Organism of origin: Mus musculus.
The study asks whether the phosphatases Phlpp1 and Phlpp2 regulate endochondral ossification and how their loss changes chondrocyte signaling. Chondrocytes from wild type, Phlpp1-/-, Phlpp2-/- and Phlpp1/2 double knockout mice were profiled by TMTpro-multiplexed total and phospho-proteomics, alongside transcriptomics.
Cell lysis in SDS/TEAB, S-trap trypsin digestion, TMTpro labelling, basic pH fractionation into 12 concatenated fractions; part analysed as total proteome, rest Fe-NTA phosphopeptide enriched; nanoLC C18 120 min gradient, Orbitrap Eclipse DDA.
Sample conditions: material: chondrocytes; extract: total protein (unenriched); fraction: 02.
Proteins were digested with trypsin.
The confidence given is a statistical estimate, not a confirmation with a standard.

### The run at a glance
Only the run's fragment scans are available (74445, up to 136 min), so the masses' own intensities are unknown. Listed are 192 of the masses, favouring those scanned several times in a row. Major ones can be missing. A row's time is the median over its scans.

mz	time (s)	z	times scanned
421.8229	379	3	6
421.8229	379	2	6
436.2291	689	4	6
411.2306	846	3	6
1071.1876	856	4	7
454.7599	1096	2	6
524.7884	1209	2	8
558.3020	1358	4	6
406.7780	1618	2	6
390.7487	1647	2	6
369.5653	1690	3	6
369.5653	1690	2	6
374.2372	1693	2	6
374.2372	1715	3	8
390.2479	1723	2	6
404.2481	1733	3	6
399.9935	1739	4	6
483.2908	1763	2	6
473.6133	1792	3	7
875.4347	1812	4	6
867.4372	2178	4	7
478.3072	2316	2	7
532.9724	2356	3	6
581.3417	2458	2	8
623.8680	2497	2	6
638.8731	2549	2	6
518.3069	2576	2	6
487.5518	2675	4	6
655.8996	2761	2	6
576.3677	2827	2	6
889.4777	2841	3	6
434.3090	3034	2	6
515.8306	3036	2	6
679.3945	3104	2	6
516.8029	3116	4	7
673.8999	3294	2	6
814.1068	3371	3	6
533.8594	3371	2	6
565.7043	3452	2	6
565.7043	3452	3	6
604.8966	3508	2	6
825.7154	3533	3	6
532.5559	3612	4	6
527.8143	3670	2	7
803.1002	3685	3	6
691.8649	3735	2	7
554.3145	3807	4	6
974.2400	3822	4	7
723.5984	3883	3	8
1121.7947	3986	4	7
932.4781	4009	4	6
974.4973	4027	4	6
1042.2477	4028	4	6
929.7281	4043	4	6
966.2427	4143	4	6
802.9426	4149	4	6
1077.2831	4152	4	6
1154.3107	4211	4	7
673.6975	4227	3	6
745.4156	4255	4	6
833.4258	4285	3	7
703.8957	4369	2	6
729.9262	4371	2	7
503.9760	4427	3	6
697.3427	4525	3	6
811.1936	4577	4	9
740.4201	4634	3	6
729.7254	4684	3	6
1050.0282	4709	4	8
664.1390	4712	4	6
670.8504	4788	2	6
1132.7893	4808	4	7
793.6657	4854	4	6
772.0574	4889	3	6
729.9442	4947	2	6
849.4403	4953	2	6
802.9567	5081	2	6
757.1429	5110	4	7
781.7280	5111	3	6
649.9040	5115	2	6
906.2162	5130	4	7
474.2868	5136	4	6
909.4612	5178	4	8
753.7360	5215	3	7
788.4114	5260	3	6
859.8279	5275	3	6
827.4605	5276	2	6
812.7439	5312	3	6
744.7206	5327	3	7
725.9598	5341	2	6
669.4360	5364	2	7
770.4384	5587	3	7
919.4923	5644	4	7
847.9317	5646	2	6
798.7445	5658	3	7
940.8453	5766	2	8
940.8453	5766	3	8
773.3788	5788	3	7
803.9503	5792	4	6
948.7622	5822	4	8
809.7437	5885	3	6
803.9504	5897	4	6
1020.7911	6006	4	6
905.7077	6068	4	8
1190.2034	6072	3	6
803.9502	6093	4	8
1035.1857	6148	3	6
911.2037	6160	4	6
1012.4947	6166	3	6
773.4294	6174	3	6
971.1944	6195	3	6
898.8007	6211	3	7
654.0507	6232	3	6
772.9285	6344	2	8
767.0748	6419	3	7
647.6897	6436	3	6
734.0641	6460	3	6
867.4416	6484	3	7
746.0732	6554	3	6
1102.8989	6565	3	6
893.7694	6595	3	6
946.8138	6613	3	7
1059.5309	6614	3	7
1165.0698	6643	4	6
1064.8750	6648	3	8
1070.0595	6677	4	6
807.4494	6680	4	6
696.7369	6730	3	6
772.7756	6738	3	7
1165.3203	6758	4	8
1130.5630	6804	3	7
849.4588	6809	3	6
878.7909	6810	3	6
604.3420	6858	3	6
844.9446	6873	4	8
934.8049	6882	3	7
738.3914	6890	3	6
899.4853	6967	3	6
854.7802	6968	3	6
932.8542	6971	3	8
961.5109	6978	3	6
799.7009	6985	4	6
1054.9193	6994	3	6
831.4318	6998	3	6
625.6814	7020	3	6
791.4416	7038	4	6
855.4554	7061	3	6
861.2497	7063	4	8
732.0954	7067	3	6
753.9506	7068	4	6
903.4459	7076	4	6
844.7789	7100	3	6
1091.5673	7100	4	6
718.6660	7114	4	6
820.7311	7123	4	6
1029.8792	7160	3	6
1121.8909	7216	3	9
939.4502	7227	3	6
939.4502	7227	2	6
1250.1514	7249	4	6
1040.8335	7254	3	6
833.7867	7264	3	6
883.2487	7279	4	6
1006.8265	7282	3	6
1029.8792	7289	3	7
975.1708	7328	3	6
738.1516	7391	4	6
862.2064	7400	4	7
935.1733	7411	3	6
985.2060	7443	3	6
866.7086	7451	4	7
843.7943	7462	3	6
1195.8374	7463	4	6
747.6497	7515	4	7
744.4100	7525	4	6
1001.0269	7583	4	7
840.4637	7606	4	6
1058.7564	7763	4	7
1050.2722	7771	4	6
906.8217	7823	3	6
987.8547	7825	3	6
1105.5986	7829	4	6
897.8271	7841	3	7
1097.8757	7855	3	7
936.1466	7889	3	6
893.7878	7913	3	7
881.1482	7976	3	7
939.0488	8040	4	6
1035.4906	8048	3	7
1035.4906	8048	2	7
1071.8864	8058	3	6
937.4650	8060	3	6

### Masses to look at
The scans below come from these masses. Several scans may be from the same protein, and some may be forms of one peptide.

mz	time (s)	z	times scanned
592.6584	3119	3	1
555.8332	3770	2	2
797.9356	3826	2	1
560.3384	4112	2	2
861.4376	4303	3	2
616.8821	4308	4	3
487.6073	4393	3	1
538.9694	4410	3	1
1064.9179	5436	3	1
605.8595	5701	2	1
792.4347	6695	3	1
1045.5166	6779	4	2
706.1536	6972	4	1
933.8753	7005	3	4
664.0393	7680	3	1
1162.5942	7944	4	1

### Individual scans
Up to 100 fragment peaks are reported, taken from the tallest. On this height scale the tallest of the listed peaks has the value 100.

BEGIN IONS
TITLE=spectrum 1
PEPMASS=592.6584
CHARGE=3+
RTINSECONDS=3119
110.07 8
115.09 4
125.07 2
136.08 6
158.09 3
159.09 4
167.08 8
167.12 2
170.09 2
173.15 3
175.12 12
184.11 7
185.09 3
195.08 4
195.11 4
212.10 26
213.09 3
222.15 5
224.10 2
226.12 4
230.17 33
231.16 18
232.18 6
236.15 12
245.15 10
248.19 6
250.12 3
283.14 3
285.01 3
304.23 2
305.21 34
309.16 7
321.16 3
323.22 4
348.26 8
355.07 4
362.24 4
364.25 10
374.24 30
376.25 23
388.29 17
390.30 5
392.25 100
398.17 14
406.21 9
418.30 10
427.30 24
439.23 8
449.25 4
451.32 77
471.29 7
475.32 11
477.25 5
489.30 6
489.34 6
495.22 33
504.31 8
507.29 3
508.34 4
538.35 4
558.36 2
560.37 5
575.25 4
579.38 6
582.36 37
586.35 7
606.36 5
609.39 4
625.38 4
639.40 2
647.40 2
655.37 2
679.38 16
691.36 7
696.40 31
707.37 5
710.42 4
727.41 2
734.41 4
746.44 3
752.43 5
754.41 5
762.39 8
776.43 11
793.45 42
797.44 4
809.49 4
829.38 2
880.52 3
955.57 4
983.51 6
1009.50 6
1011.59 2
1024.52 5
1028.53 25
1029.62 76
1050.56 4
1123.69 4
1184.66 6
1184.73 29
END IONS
Identified fragments: 392.25 is b_1; 451.32 is y_1; 793.45 is y_4; 582.36 is y_2; 305.21 is cleaved tag; 495.22 is int. PPNAD; 696.40 is y_3; 679.38 is y_3-NH3; 398.17 is int. PNAD; 776.43 is y_4-NH3; 364.25 is a_1; 406.21 is int. PPPN; 471.29 is b_2-H2O; 586.35 is b_3; 309.16 is int. PPN; 983.51 is b_7; 489.30 is b_2; 477.25 is int. PPPNA; 797.44 is b_5; 283.14 is int. PNA; 558.36 is a_3
Ranking:
1) [TMTpro]-SPPPNADPNMK[TMTpro]: high
Protein: Far upstream element-binding protein 1 (Fubp1, Q91WJ8)

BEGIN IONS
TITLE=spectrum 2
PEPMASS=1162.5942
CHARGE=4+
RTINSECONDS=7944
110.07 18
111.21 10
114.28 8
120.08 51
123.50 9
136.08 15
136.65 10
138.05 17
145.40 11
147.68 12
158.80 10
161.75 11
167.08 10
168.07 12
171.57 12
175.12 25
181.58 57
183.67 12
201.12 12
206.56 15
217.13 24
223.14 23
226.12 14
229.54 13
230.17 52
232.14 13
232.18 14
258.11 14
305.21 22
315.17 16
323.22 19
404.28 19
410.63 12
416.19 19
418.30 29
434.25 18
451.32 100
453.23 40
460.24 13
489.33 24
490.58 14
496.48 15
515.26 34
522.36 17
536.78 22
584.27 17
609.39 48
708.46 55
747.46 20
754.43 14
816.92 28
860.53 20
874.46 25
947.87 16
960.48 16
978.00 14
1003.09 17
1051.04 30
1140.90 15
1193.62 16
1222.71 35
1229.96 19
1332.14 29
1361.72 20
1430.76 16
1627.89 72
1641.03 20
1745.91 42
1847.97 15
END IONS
Identified fragments: 451.32 is y_1; 708.46 is y_4; 120.08 is imm F; 609.39 is y_3; 1745.91 is b_13; 1222.71 is y_9; 515.26 is int. PFGNV; 816.92 is b_12 2+; 305.21 is cleaved tag; 416.19 is int. PFGN; 434.25 is b_1; 110.07 is imm H; 522.36 is y_2; 136.08 is imm Y; 258.11 is int. EGA
Ranking:
1) [TMTpro]-EGPEGANLFIYHLPQEFGDQDLLQMFMPFGNVVSAK[TMTpro]: fairly high
Protein: CUGBP Elav-like family member 1 (Celf1, P28659)

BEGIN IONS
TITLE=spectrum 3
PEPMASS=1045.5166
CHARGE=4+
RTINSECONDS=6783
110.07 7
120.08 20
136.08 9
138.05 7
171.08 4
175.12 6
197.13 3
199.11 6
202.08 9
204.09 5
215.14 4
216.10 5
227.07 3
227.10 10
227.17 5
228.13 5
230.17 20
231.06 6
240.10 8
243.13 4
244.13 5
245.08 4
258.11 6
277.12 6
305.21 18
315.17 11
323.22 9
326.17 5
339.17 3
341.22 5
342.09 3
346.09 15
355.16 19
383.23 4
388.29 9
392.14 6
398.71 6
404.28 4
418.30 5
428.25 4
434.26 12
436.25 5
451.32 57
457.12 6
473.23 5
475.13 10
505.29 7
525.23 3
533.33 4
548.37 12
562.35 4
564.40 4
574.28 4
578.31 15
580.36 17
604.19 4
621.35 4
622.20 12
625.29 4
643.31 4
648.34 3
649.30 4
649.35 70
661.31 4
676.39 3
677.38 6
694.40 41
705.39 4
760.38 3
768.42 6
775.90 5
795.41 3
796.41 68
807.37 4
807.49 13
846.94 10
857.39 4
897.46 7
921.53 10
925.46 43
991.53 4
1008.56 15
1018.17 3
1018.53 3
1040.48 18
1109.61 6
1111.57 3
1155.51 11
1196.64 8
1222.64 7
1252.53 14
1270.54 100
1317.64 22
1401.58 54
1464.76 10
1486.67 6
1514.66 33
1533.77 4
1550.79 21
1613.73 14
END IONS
Identified fragments: 1270.54 is b_9; 649.35 is b_4; 796.41 is b_5; 451.32 is y_1; 1401.58 is b_10; 925.46 is b_6; 694.40 is y_3; 1514.66 is b_11; 1550.79 is y_11; 120.08 is imm F; 355.16 is int. PEQ; 1040.48 is b_7; 305.21 is cleaved tag; 580.36 is y_2; 578.31 is b_3; 1008.56 is y_6; 346.09 is int. DDD; 1613.73 is b_12; 1252.53 is b_9-H2O; 807.49 is y_4; 434.26 is b_1; 1155.51 is b_8; 315.17 is int. SNL; 227.10 is int. EP; 475.13 is int. EDDD; 921.53 is y_5; 202.08 is int. SN; 1196.64 is y_8; 240.10 is int. EQ-H2O; 897.46 is a_6; 231.06 is int. DD; 768.42 is a_5; 277.12 is int. FE; 1109.61 is y_7; 199.11 is int. EP-CO; 258.11 is int. EQ; 677.38 is y_3-NH3; 1486.67 is a_11; 392.14 is int. FED; 216.10 is int. QS; 228.13 is int. NL; 227.17 is int. LL; 775.90 is y_11 2+; 341.22 is int. NLL; 1533.77 is y_11-NH3; 245.08 is int. ED; 621.35 is a_4; 428.25 is int. SNLL; 243.13 is int. LE; 215.14 is int. LE-CO; 562.35 is y_2-H2O; 991.53 is y_6-NH3; 676.39 is y_3-H2O; 227.07 is int. ED-H2O
Ranking:
1) [TMTpro]-EGSAFEDDDMLVSTSASNLLLEPEQSTSNLNEK[TMTpro]: high
Protein: Double-strand-break repair protein rad21 homolog (Rad21, Q61550)

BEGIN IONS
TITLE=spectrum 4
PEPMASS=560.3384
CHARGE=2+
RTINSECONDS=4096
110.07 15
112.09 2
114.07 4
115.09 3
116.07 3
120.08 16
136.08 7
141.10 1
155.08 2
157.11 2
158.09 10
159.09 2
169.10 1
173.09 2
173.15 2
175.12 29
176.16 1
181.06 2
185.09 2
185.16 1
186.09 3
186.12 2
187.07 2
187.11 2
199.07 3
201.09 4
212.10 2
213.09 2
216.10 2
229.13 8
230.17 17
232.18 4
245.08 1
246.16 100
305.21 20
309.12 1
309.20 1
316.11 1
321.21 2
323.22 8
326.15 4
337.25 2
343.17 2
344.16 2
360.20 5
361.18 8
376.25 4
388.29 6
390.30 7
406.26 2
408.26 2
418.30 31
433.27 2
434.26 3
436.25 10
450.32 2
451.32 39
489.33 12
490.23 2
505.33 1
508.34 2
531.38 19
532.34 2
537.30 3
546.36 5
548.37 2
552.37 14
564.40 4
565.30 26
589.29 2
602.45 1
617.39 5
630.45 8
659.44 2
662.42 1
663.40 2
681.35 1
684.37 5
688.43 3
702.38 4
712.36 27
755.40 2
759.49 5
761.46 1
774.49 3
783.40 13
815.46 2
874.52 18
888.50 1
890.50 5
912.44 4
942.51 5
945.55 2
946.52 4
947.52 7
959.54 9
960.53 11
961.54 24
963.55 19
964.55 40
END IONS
Identified fragments: 246.16 is y_2; 418.30 is b_1; 175.12 is y_1; 305.21 is cleaved tag; 531.38 is b_2; 874.52 is b_5; 158.09 is y_1-NH3; 630.45 is b_3; 361.18 is y_3; 229.13 is y_2-NH3; 390.30 is a_1; 684.37 is y_6-H2O; 759.49 is b_4; 702.38 is y_6; 112.09 is imm R-NH3; 157.11 is y_1-H2O; 589.29 is y_5; 945.55 is b_6; 344.16 is y_3-NH3; 343.17 is y_3-H2O; 490.23 is y_4; 316.11 is int. EDA; 602.45 is a_3
Ranking:
1) [TMTpro]-IIVEDAR: medium
2) [TMTpro]-IIVEADR: very low
The order of two neighbouring residues is in doubt.

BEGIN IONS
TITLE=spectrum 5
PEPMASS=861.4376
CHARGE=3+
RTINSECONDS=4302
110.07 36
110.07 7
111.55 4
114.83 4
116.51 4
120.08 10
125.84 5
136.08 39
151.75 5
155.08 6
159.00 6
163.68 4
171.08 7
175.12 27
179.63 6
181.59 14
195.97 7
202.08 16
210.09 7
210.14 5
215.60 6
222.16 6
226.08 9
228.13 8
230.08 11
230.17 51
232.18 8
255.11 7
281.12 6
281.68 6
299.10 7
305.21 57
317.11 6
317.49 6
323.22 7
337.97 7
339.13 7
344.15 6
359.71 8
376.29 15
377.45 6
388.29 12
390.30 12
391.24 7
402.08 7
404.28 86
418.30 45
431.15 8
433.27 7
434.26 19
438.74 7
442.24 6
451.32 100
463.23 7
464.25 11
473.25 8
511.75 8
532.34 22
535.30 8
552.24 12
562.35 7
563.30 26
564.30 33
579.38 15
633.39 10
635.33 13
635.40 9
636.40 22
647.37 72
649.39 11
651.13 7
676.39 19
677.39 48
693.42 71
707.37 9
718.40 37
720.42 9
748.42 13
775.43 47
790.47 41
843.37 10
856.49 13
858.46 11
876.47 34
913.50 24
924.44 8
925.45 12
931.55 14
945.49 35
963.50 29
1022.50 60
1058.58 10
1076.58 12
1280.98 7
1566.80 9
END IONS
Identified fragments: 451.32 is y_1; 647.37 is b_4; 693.42 is y_4; 305.21 is cleaved tag; 775.43 is b_6; 418.30 is b_1; 136.08 is imm Y; 718.40 is b_5; 945.49 is b_8-H2O; 876.47 is b_7; 963.50 is b_8; 913.50 is y_6; 532.34 is b_3; 636.40 is y_3; 202.08 is int. NS; 579.38 is y_2; 856.49 is y_5; 1076.58 is b_9; 390.30 is a_1; 858.46 is b_7-H2O; 230.08 is int. ND; 1058.58 is b_9-H2O; 431.15 is int. NSND; 228.13 is int. LN; 924.44 is y_15-NH3 2+; 562.35 is y_2-NH3; 299.10 is int. SND-H2O; 317.11 is int. SND; 281.68 is y_2-NH3 2+
Ranking:
1) [TMTpro]-IGGDAGTSLNSNDYGYGGQK[TMTpro]: high
Protein: Far upstream element-binding protein 1 (Fubp1, Q91WJ8)

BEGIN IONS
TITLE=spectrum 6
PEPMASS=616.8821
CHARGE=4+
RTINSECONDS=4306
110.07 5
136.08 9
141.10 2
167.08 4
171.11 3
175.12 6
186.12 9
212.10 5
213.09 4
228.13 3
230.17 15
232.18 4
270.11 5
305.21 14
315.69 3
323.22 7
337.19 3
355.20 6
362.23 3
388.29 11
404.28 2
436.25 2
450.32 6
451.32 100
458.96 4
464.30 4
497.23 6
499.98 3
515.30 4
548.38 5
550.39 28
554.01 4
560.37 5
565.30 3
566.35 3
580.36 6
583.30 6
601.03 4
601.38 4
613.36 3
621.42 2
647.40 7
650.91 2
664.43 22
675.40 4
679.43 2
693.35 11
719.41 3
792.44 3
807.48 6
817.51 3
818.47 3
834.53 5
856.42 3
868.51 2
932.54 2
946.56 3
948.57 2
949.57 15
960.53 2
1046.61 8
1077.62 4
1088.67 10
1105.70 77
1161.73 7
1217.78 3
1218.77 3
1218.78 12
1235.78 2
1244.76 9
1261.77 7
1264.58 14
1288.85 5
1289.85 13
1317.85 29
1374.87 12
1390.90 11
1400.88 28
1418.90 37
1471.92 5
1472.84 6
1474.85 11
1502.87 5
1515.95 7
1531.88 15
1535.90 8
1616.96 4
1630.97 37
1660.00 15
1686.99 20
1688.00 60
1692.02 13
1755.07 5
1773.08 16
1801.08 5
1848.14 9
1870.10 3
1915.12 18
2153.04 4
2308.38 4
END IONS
Identified fragments: 451.32 is y_1; 1105.70 is b_4; 1688.00 is b_10; 1630.97 is b_9; 1418.90 is b_7; 1317.85 is b_6; 1400.88 is b_7-H2O; 550.39 is y_2; 664.43 is y_3; 1915.12 is b_12; 1773.08 is a_11; 1660.00 is a_10; 949.57 is y_6; 305.21 is cleaved tag; 1289.85 is a_6; 1218.78 is b_5; 1474.85 is y_11; 1390.90 is a_7; 1088.67 is b_4-NH3; 1046.61 is y_7; 1515.95 is b_8; 647.40 is y_3-NH3; 497.23 is int. PN[Deamidated]GLN; 807.48 is b_9-NH3 2+; 270.11 is int. PN[Deamidated]G; 1801.08 is b_11; 834.53 is y_5; 601.03 is b_11 3+; 213.09 is int. PD; 601.38 is b_5-NH3 2+; 515.30 is y_7-NH3 2+; 171.11 is int. GL; 228.13 is int. LN; 817.51 is y_5-NH3; 650.91 is b_6-NH3 2+; 932.54 is y_6-NH3
Ranking:
1) [TMTpro]-RK[TMTpro]PDIVTPN[Deamidated]GLNVK[TMTpro]: high
Protein: Glycogen [starch] synthase, muscle (Gys1, Q9Z1E4)

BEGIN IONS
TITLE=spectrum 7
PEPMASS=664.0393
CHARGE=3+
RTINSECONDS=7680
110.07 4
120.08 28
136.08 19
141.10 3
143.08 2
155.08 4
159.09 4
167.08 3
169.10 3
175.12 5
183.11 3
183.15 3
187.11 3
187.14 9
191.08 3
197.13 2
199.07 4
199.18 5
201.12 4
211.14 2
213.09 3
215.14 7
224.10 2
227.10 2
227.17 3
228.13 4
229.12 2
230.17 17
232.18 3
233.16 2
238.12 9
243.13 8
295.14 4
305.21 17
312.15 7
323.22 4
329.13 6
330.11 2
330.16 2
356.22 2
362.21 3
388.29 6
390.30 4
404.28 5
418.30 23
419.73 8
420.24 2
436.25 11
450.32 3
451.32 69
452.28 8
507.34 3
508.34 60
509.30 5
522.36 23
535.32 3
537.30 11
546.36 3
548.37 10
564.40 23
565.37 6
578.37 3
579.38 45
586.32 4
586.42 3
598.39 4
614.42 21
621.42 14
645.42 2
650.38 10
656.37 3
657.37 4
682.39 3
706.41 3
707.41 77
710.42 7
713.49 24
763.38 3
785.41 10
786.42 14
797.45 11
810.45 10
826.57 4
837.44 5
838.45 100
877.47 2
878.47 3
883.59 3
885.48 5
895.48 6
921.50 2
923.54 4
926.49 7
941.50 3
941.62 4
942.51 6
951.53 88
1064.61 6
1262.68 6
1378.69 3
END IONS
Identified fragments: 838.45 is b_5; 951.53 is b_6; 707.41 is b_4; 451.32 is y_1; 508.34 is y_2; 579.38 is y_3; 305.21 is cleaved tag; 797.45 is y_5; 537.30 is b_2; 436.25 is b_1; 810.45 is a_5; 650.38 is b_3; 187.14 is int. TI-CO; 243.13 is int. IE; 926.49 is y_6; 312.15 is int. IES-H2O; 215.14 is int. TI; 710.42 is y_4; 1064.61 is b_7; 1262.68 is b_9-H2O; 199.18 is int. LI-CO; 509.30 is a_2; 923.54 is a_6; 227.17 is int. LI; 356.22 is int. LIE; 197.13 is int. TI-H2O; 330.16 is int. IES
Ranking:
1) [TMTpro]-MTIGMLIESMAGK[TMTpro]: high
Protein: DNA-directed RNA polymerase I subunit RPA2 (Polr1b, P70700)

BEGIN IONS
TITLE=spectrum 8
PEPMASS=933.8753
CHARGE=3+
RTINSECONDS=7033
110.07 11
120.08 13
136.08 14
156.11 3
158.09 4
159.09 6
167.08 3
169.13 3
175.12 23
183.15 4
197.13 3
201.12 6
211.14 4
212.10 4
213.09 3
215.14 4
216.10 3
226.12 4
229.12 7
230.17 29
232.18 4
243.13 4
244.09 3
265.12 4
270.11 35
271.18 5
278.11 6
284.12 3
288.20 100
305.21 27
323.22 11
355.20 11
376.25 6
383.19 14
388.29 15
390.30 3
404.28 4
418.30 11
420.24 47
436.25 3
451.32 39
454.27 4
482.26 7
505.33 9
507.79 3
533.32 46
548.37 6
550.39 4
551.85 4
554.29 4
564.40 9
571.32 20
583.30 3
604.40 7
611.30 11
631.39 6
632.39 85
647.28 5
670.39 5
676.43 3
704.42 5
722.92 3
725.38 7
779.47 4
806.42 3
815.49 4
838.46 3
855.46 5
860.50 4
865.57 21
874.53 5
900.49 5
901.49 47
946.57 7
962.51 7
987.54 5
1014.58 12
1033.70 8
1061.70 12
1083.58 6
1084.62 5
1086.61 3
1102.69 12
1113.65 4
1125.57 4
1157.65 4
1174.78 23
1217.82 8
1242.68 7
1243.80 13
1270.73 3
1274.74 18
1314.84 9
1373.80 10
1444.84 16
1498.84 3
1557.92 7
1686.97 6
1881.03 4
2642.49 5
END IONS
Identified fragments: 288.20 is y_2; 632.39 is b_3; 901.49 is b_6; 420.24 is b_1; 533.32 is b_2; 270.11 is int. PGD; 305.21 is cleaved tag; 175.12 is y_1; 571.32 is y_5; 1274.74 is y_9; 1444.84 is y_11; 383.19 is int. PGDI; 1102.69 is y_7; 1014.58 is b_7; 611.30 is int. PGDIVE; 1373.80 is y_10; 505.33 is a_2; 1557.92 is y_12; 1242.68 is b_9; 604.40 is a_3; 229.12 is int. DI; 482.26 is int. PGDIV; 201.12 is int. DI-CO; 1686.97 is y_13; 271.18 is y_2-NH3; 670.39 is y_6; 704.42 is int. VGDK[TMTpro]; 1084.62 is y_18 2+; 551.85 is y_7 2+; 158.09 is y_1-NH3; 215.14 is int. EI-CO; 1113.65 is b_8; 243.13 is int. EI; 779.47 is y_12 2+; 554.29 is y_5-NH3; 197.13 is int. VP; 722.92 is y_11 2+; 169.13 is int. VP-CO; 284.12 is int. PAD
Ranking:
1) [TMTpro]-DIVPGDIVEIAVGDK[TMTpro]VPADIR: high
Protein: Sarcoplasmic/endoplasmic reticulum calcium ATPase 2 (Atp2a2, O55143)

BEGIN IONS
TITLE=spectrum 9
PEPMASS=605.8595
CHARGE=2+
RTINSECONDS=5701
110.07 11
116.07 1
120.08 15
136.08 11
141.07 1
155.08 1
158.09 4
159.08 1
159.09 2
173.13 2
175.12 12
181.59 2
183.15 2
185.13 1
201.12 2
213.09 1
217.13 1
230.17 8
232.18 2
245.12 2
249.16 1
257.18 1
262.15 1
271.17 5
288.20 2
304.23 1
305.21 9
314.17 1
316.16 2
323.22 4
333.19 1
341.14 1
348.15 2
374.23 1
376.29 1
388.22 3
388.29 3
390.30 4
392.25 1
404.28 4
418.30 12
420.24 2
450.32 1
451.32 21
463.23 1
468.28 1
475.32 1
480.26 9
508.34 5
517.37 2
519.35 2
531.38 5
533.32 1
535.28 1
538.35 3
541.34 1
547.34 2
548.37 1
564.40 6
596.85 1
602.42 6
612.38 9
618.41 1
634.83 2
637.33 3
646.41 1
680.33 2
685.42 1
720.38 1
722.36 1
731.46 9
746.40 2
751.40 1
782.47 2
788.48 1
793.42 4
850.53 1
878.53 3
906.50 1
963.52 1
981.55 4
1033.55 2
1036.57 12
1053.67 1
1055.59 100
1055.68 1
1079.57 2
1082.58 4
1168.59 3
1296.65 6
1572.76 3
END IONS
Identified fragments: 120.08 is imm F; 418.30 is b_1; 175.12 is y_1; 305.21 is cleaved tag; 731.46 is b_4; 480.26 is y_4; 602.42 is b_3; 531.38 is b_2; 793.42 is y_7; 390.30 is a_1; 158.09 is y_1-NH3; 878.53 is b_5; 245.12 is y_2-NH3; 680.33 is y_6; 348.15 is int. AEF; 316.16 is y_3-NH3; 596.85 is parent-H2O 2+; 262.15 is y_2; 333.19 is y_3; 463.23 is y_4-NH3; 314.17 is int. LAE
Ranking:
1) [TMTpro]-LLAEFASR: high
Protein: E3 ubiquitin-protein ligase UBR3 (Ubr3, Q5U430)
Looks chimeric with: [TMTpro]-DSGRDYVAQFEASALGK[TMTpro]/4 at m/z 606.33, with 451.32 is y_1; 508.34 is y_2; 850.53 is y_6; 1168.59 is b_8; 1296.65 is b_9; 1572.76 is b_11

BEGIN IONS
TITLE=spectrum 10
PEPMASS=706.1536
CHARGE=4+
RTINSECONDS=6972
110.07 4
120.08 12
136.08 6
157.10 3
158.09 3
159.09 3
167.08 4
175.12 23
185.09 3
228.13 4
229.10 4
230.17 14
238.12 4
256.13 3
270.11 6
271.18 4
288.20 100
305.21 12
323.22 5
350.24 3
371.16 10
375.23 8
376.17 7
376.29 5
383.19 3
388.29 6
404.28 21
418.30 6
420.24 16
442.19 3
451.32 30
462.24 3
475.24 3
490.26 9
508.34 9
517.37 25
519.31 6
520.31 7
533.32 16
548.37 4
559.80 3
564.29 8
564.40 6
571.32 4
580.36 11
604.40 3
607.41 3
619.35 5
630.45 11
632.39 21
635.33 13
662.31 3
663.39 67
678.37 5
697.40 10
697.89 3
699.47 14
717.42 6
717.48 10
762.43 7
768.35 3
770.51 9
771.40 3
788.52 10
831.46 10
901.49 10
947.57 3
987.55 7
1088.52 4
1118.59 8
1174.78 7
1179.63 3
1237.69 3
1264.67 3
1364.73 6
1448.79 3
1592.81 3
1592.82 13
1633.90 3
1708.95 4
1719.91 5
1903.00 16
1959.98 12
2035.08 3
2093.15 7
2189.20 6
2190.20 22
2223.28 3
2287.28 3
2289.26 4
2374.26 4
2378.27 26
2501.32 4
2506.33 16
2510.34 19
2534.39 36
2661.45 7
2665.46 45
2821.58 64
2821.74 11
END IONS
Relative to scan 8, the neutral mass is about 21.98 Da heavier. The peaks in common include that scan's b_1, b_2, b_3, b_6, y_1, y_2 and y_5. Shifted by that mass: scan 8's b_9 to 1264.67, y_13 to 1708.95.
Identified fragments: 288.20 is y_2; 2821.58 is parent; 2534.39 is b_19; 175.12 is y_1; 2190.20 is y_18; 632.39 is b_3; 533.32 is b_2; 420.24 is b_1; 305.21 is cleaved tag; 901.49 is b_6; 2093.15 is y_17; 270.11 is int. PGD; 1719.91 is b_14; 2289.26 is y_19; 571.32 is y_5; 271.18 is y_2-NH3; 1708.95 is y_13; 228.13 is int. AVG; 158.09 is y_1-NH3; 1448.79 is b_11; 604.40 is a_3; 1264.67 is b_9; 383.19 is int. PGDI
Ranking:
1) [TMTpro]-DIVPGDIVEIAVGDK[TMTpro]VPADIR with a sodium ion in place of a proton (+21.982 Da) (unlocalised): fairly high
Protein: Sarcoplasmic/endoplasmic reticulum calcium ATPase 2 (Atp2a2, O55143)

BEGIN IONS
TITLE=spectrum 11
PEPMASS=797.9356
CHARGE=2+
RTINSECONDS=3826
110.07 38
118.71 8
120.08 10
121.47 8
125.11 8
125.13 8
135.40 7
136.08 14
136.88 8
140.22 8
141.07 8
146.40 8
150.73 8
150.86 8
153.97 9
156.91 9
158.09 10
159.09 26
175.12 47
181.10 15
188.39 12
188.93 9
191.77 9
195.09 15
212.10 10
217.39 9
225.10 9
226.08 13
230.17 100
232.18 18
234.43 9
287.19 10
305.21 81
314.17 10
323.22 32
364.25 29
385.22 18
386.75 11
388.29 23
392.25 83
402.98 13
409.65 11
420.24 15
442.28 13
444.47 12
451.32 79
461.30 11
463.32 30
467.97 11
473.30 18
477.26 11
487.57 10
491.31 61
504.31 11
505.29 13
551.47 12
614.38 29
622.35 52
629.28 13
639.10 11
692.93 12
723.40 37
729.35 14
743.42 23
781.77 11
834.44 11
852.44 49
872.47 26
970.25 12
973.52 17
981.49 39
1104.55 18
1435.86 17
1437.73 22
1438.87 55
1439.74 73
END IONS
Identified fragments: 392.25 is b_1; 305.21 is cleaved tag; 451.32 is y_1; 491.31 is b_2; 622.35 is b_3; 852.44 is b_5; 981.49 is b_6; 723.40 is b_4; 463.32 is a_2; 614.38 is y_2; 364.25 is a_1; 872.47 is y_4; 743.42 is y_3; 473.30 is b_2-H2O; 1104.55 is y_6; 973.52 is y_5; 136.08 is imm Y; 834.44 is b_5-H2O
Ranking:
1) [TMTpro]-SVMTEEYK[TMTpro]: high
Protein: Far upstream element-binding protein 1 (Fubp1, Q91WJ8)

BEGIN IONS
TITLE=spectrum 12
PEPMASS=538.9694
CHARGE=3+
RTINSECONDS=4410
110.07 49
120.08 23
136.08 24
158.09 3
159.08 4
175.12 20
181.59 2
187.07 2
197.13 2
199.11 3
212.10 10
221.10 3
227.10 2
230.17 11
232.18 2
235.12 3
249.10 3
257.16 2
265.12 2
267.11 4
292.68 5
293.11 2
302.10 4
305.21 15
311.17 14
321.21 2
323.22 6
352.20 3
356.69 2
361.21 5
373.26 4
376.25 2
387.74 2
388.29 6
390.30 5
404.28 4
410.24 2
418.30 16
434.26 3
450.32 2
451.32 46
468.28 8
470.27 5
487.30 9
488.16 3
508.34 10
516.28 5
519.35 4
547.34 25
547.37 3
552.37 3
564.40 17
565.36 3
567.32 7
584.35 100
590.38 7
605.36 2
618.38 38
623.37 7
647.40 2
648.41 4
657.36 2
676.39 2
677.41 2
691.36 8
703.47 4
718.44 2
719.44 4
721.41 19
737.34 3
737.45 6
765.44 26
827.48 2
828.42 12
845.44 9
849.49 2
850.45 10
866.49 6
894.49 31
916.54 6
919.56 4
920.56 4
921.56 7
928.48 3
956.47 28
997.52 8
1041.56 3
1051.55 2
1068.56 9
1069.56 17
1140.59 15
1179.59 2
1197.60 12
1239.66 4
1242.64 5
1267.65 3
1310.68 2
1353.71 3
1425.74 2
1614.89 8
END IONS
Identified fragments: 584.35 is y_5; 110.07 is imm H; 618.38 is b_3; 894.49 is b_5; 765.44 is b_4; 547.34 is b_2; 120.08 is imm F; 175.12 is y_1; 721.41 is y_6; 418.30 is b_1; 305.21 is cleaved tag; 311.17 is int. PNV; 1197.60 is y_10; 850.45 is y_7; 212.10 is int. PN; 1068.56 is y_9; 487.30 is y_4; 1614.89 is parent; 997.52 is y_8; 590.38 is a_3; 567.32 is y_5-NH3; 737.45 is a_4; 866.49 is a_5; 390.30 is a_1; 516.28 is b_6 2+; 292.68 is y_5 2+; 361.21 is y_6 2+; 1242.64 is b_8; 470.27 is y_4-NH3; 519.35 is a_2; 373.26 is y_3; 267.11 is int. EH; 158.09 is y_1-NH3; 235.12 is int. HP; 249.10 is int. EH-H2O; 410.24 is int. PNVV; 257.16 is y_2-NH3; 1179.59 is y_10-H2O
Ranking:
1) [TMTpro]-LEAFEHPNVVR: high
Protein: Cyclin-dependent kinase 4 (Cdk4, P30285)

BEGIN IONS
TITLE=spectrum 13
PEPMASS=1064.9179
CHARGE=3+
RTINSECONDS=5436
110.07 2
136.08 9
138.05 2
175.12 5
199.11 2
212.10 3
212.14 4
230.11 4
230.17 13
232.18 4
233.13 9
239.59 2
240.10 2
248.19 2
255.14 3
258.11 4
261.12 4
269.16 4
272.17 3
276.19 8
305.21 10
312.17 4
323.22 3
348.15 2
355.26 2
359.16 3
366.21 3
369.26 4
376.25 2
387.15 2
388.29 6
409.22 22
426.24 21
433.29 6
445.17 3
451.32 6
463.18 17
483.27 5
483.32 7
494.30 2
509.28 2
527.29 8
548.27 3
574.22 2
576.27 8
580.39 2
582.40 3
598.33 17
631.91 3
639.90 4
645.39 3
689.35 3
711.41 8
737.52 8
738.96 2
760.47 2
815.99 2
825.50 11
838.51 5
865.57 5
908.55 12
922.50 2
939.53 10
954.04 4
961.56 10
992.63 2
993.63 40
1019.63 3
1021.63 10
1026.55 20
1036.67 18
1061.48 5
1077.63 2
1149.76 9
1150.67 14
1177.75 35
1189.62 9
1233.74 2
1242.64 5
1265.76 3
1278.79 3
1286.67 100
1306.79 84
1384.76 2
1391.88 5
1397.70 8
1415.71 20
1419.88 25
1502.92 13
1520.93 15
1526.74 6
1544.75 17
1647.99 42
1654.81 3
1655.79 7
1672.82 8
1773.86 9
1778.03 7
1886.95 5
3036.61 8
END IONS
Identified fragments: 1286.67 is y_12; 1306.79 is b_6; 993.63 is b_3; 1177.75 is b_5; 1419.88 is b_7; 409.22 is y_4-NH3; 426.24 is y_4; 1415.71 is y_13; 1026.55 is y_10; 463.18 is int. PYSD; 1544.75 is y_14; 598.33 is y_6; 1520.93 is b_8; 1502.92 is b_8-H2O; 939.53 is y_9; 305.21 is cleaved tag; 1149.76 is a_5; 136.08 is imm Y; 1773.86 is y_16; 233.13 is int. PY-CO; 1189.62 is y_11; 711.41 is y_7; 737.52 is b_1; 1397.70 is y_13-H2O; 527.29 is y_5; 1672.82 is y_15; 576.27 is int. PYSDI; 1655.79 is y_15-NH3; 1778.03 is b_10; 433.29 is b_2 2+; 1526.74 is y_14-H2O; 1391.88 is a_7; 1886.95 is y_17; 865.57 is b_2; 175.12 is y_1; 954.04 is b_11 2+; 230.11 is int. TQ; 312.17 is y_3-NH3; 369.26 is b_1 2+; 258.11 is int. QE; 261.12 is int. PY; 645.39 is b_6-NH3 2+; 255.14 is y_2-NH3; 689.35 is int. PYSDII; 1654.81 is y_15-H2O; 359.16 is int. TQE; 272.17 is y_2; 212.10 is int. TQ-H2O; 1278.79 is a_6; 348.15 is int. PYS; 815.99 is b_9-H2O 2+; 922.50 is y_9-NH3; 240.10 is int. QE-H2O; 509.28 is y_5-H2O; 387.15 is int. QEE; 199.11 is int. TP
Ranking:
1) [TMTpro]-K[TMTpro]QQAIELTQEEPYSDIIATPGPR: high
Protein: Double-strand-break repair protein rad21 homolog (Rad21, Q61550)

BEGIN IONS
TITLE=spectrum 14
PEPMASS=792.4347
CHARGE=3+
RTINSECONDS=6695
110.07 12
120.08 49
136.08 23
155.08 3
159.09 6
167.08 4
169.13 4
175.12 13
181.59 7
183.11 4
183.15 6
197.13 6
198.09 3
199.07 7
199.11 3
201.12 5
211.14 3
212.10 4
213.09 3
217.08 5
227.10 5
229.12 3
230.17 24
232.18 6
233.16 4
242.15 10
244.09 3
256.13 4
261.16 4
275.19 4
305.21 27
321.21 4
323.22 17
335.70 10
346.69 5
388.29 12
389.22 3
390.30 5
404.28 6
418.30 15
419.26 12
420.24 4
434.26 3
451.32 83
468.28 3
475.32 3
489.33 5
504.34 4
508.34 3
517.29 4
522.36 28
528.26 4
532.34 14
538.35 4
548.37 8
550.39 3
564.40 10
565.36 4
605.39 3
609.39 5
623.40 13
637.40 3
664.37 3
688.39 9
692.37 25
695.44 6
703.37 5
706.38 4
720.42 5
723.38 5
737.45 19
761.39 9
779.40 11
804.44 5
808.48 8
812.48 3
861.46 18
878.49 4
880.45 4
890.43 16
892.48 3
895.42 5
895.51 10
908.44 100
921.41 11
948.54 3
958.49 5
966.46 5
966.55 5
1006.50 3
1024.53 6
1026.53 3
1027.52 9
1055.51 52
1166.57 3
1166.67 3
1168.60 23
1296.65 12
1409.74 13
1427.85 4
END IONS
Identified fragments: 908.44 is b_5; 451.32 is y_1; 1055.51 is b_6; 120.08 is imm F; 522.36 is y_2; 305.21 is cleaved tag; 692.37 is b_3; 1168.60 is b_7; 737.45 is y_4; 890.43 is b_5-H2O; 532.34 is b_2; 623.40 is y_3; 1409.74 is b_9; 1296.65 is b_8; 419.26 is b_1; 779.40 is b_4; 242.15 is int. LQ; 895.51 is y_6; 761.39 is b_4-H2O; 1027.52 is a_6; 808.48 is y_5; 199.07 is int. SE-H2O; 217.08 is int. SE; 966.55 is y_7; 720.42 is y_4-NH3; 878.49 is y_6-NH3; 261.16 is int. FL; 233.16 is int. FL-CO; 880.45 is a_5; 504.34 is a_2; 605.39 is y_3-H2O; 948.54 is y_7-H2O; 664.37 is a_3; 389.22 is int. FLQ
Ranking:
1) [TMTpro]-NLC[Carbamidomethyl]SEFLQLASANTAK[TMTpro]: high
Protein: STAM-binding protein (Stambp, Q9CQ26)

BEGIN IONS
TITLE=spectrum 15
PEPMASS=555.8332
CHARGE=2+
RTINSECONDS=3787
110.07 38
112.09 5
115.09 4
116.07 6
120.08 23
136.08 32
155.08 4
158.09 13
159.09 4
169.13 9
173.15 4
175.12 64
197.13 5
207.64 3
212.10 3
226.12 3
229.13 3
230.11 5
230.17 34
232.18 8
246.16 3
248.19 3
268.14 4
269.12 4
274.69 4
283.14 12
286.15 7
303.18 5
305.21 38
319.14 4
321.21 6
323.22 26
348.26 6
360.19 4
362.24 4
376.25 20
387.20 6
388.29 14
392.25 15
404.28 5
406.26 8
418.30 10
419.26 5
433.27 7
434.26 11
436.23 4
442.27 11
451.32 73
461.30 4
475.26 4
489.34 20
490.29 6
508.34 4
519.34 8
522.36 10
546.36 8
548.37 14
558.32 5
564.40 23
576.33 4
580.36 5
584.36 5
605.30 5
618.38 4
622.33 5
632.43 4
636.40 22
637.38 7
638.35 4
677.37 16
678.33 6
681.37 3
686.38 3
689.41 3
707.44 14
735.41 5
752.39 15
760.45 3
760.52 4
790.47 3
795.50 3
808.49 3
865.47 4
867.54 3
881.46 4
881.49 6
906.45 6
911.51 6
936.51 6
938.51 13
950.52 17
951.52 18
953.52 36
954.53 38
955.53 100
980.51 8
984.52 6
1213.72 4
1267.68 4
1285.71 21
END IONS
Identified fragments: 175.12 is y_1; 305.21 is cleaved tag; 120.08 is imm F; 636.40 is b_3; 489.34 is b_2; 376.25 is b_1; 707.44 is b_4; 158.09 is y_1-NH3; 286.15 is y_2-NH3; 348.26 is a_1; 387.20 is y_3-NH3; 605.30 is y_5-NH3; 735.41 is y_6; 303.18 is y_2; 622.33 is y_5; 112.09 is imm R-NH3; 475.26 is y_4; 808.49 is b_5; 229.13 is y_4-H2O 2+; 790.47 is b_5-H2O
Ranking:
1) [TMTpro]-AIFATQR: high
Protein: Glycogen [starch] synthase, muscle (Gys1, Q9Z1E4)

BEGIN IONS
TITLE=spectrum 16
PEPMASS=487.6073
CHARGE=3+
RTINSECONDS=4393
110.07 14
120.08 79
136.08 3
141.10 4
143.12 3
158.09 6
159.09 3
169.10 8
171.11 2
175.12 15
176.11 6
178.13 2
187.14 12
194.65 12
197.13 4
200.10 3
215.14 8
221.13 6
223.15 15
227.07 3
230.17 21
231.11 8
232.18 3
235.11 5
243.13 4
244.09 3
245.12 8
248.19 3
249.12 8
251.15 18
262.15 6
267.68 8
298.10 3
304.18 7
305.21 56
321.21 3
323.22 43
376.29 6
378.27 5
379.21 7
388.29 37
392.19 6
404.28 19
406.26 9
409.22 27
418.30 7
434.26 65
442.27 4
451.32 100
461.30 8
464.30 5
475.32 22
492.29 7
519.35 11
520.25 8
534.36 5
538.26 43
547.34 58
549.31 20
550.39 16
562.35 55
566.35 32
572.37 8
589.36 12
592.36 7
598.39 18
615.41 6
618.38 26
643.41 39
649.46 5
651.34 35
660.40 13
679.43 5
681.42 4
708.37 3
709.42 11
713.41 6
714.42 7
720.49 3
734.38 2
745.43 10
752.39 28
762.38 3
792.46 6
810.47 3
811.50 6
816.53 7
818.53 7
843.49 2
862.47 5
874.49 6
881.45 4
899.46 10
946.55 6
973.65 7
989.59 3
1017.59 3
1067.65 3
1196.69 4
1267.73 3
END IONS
Identified fragments: 120.08 is imm F; 305.21 is cleaved tag; 562.35 is b_2; 538.26 is y_4; 651.34 is y_5; 752.39 is y_6; 409.22 is y_3; 175.12 is y_1; 709.42 is b_3; 899.46 is y_7; 245.12 is y_2-NH3; 520.25 is y_4-H2O; 792.46 is b_4-H2O; 392.19 is y_3-NH3; 262.15 is y_2; 158.09 is y_1-NH3; 534.36 is a_2; 881.45 is y_7-H2O; 681.42 is a_3; 810.47 is b_4; 734.38 is y_6-H2O
Ranking:
1) K[TMTpro]EFTLEFSR: high
Protein: Sarcoplasmic/endoplasmic reticulum calcium ATPase 2 (Atp2a2, O55143) (or a close relative)

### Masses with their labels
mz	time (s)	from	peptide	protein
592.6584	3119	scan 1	[TMTpro]-SPPPNADPNMK[TMTpro]	Fubp1
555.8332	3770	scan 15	[TMTpro]-AIFATQR	Gys1
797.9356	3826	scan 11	[TMTpro]-SVMTEEYK[TMTpro]	Fubp1
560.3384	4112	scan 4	[TMTpro]-IIVEDAR (uncertain)	-
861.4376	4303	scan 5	[TMTpro]-IGGDAGTSLNSNDYGYGGQK[TMTpro]	Fubp1
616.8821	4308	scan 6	[TMTpro]-RK[TMTpro]PDIVTPN[Deamidated]GLNVK[TMTpro]	Gys1
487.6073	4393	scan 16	K[TMTpro]EFTLEFSR	Atp2a2 (or a close relative)
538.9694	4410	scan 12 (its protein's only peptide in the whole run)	[TMTpro]-LEAFEHPNVVR	Cdk4 (rests on one peptide)
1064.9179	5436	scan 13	[TMTpro]-K[TMTpro]QQAIELTQEEPYSDIIATPGPR	Rad21
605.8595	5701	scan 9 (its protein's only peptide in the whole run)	[TMTpro]-LLAEFASR	Ubr3 (rests on one peptide)
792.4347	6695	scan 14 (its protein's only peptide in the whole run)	[TMTpro]-NLC[Carbamidomethyl]SEFLQLASANTAK[TMTpro]	Stambp (rests on one peptide)
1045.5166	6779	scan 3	[TMTpro]-EGSAFEDDDMLVSTSASNLLLEPEQSTSNLNEK[TMTpro]	Rad21
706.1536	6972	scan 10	[TMTpro]-DIVPGDIVEIAVGDK[TMTpro]VPADIR with a sodium ion in place of a proton (+21.982 Da) (unlocalised)	Atp2a2
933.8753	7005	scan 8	[TMTpro]-DIVPGDIVEIAVGDK[TMTpro]VPADIR	Atp2a2
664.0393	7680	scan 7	[TMTpro]-MTIGMLIESMAGK[TMTpro]	Polr1b
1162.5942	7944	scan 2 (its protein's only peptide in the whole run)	[TMTpro]-EGPEGANLFIYHLPQEFGDQDLLQMFMPFGNVVSAK[TMTpro]	Celf1 (rests on one peptide)

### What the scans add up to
- Scans 1, 5 and 11: 3 peptides of Far upstream element-binding protein 1 (Fubp1, Q91WJ8). These scans cover residues 41-60, 95-102 and 411-421 of its 651 residues.
- Scans 3 and 13: 2 peptides of Double-strand-break repair protein rad21 homolog (Rad21, Q61550). These scans cover residues 173-205 and 609-631 of its 635 residues.
- Scans 6 and 15: 2 peptides of Glycogen [starch] synthase, muscle (Gys1, Q9Z1E4). These scans cover residues 272-285 and 431-437 of its 738 residues.
- Scans 8, 10 and 16: 2 peptides of Sarcoplasmic/endoplasmic reticulum calcium ATPase 2 (Atp2a2, O55143). These scans cover residues 144-164 and 481-489 of its 1044 residues. 1 of the peptides could also come from a close relative.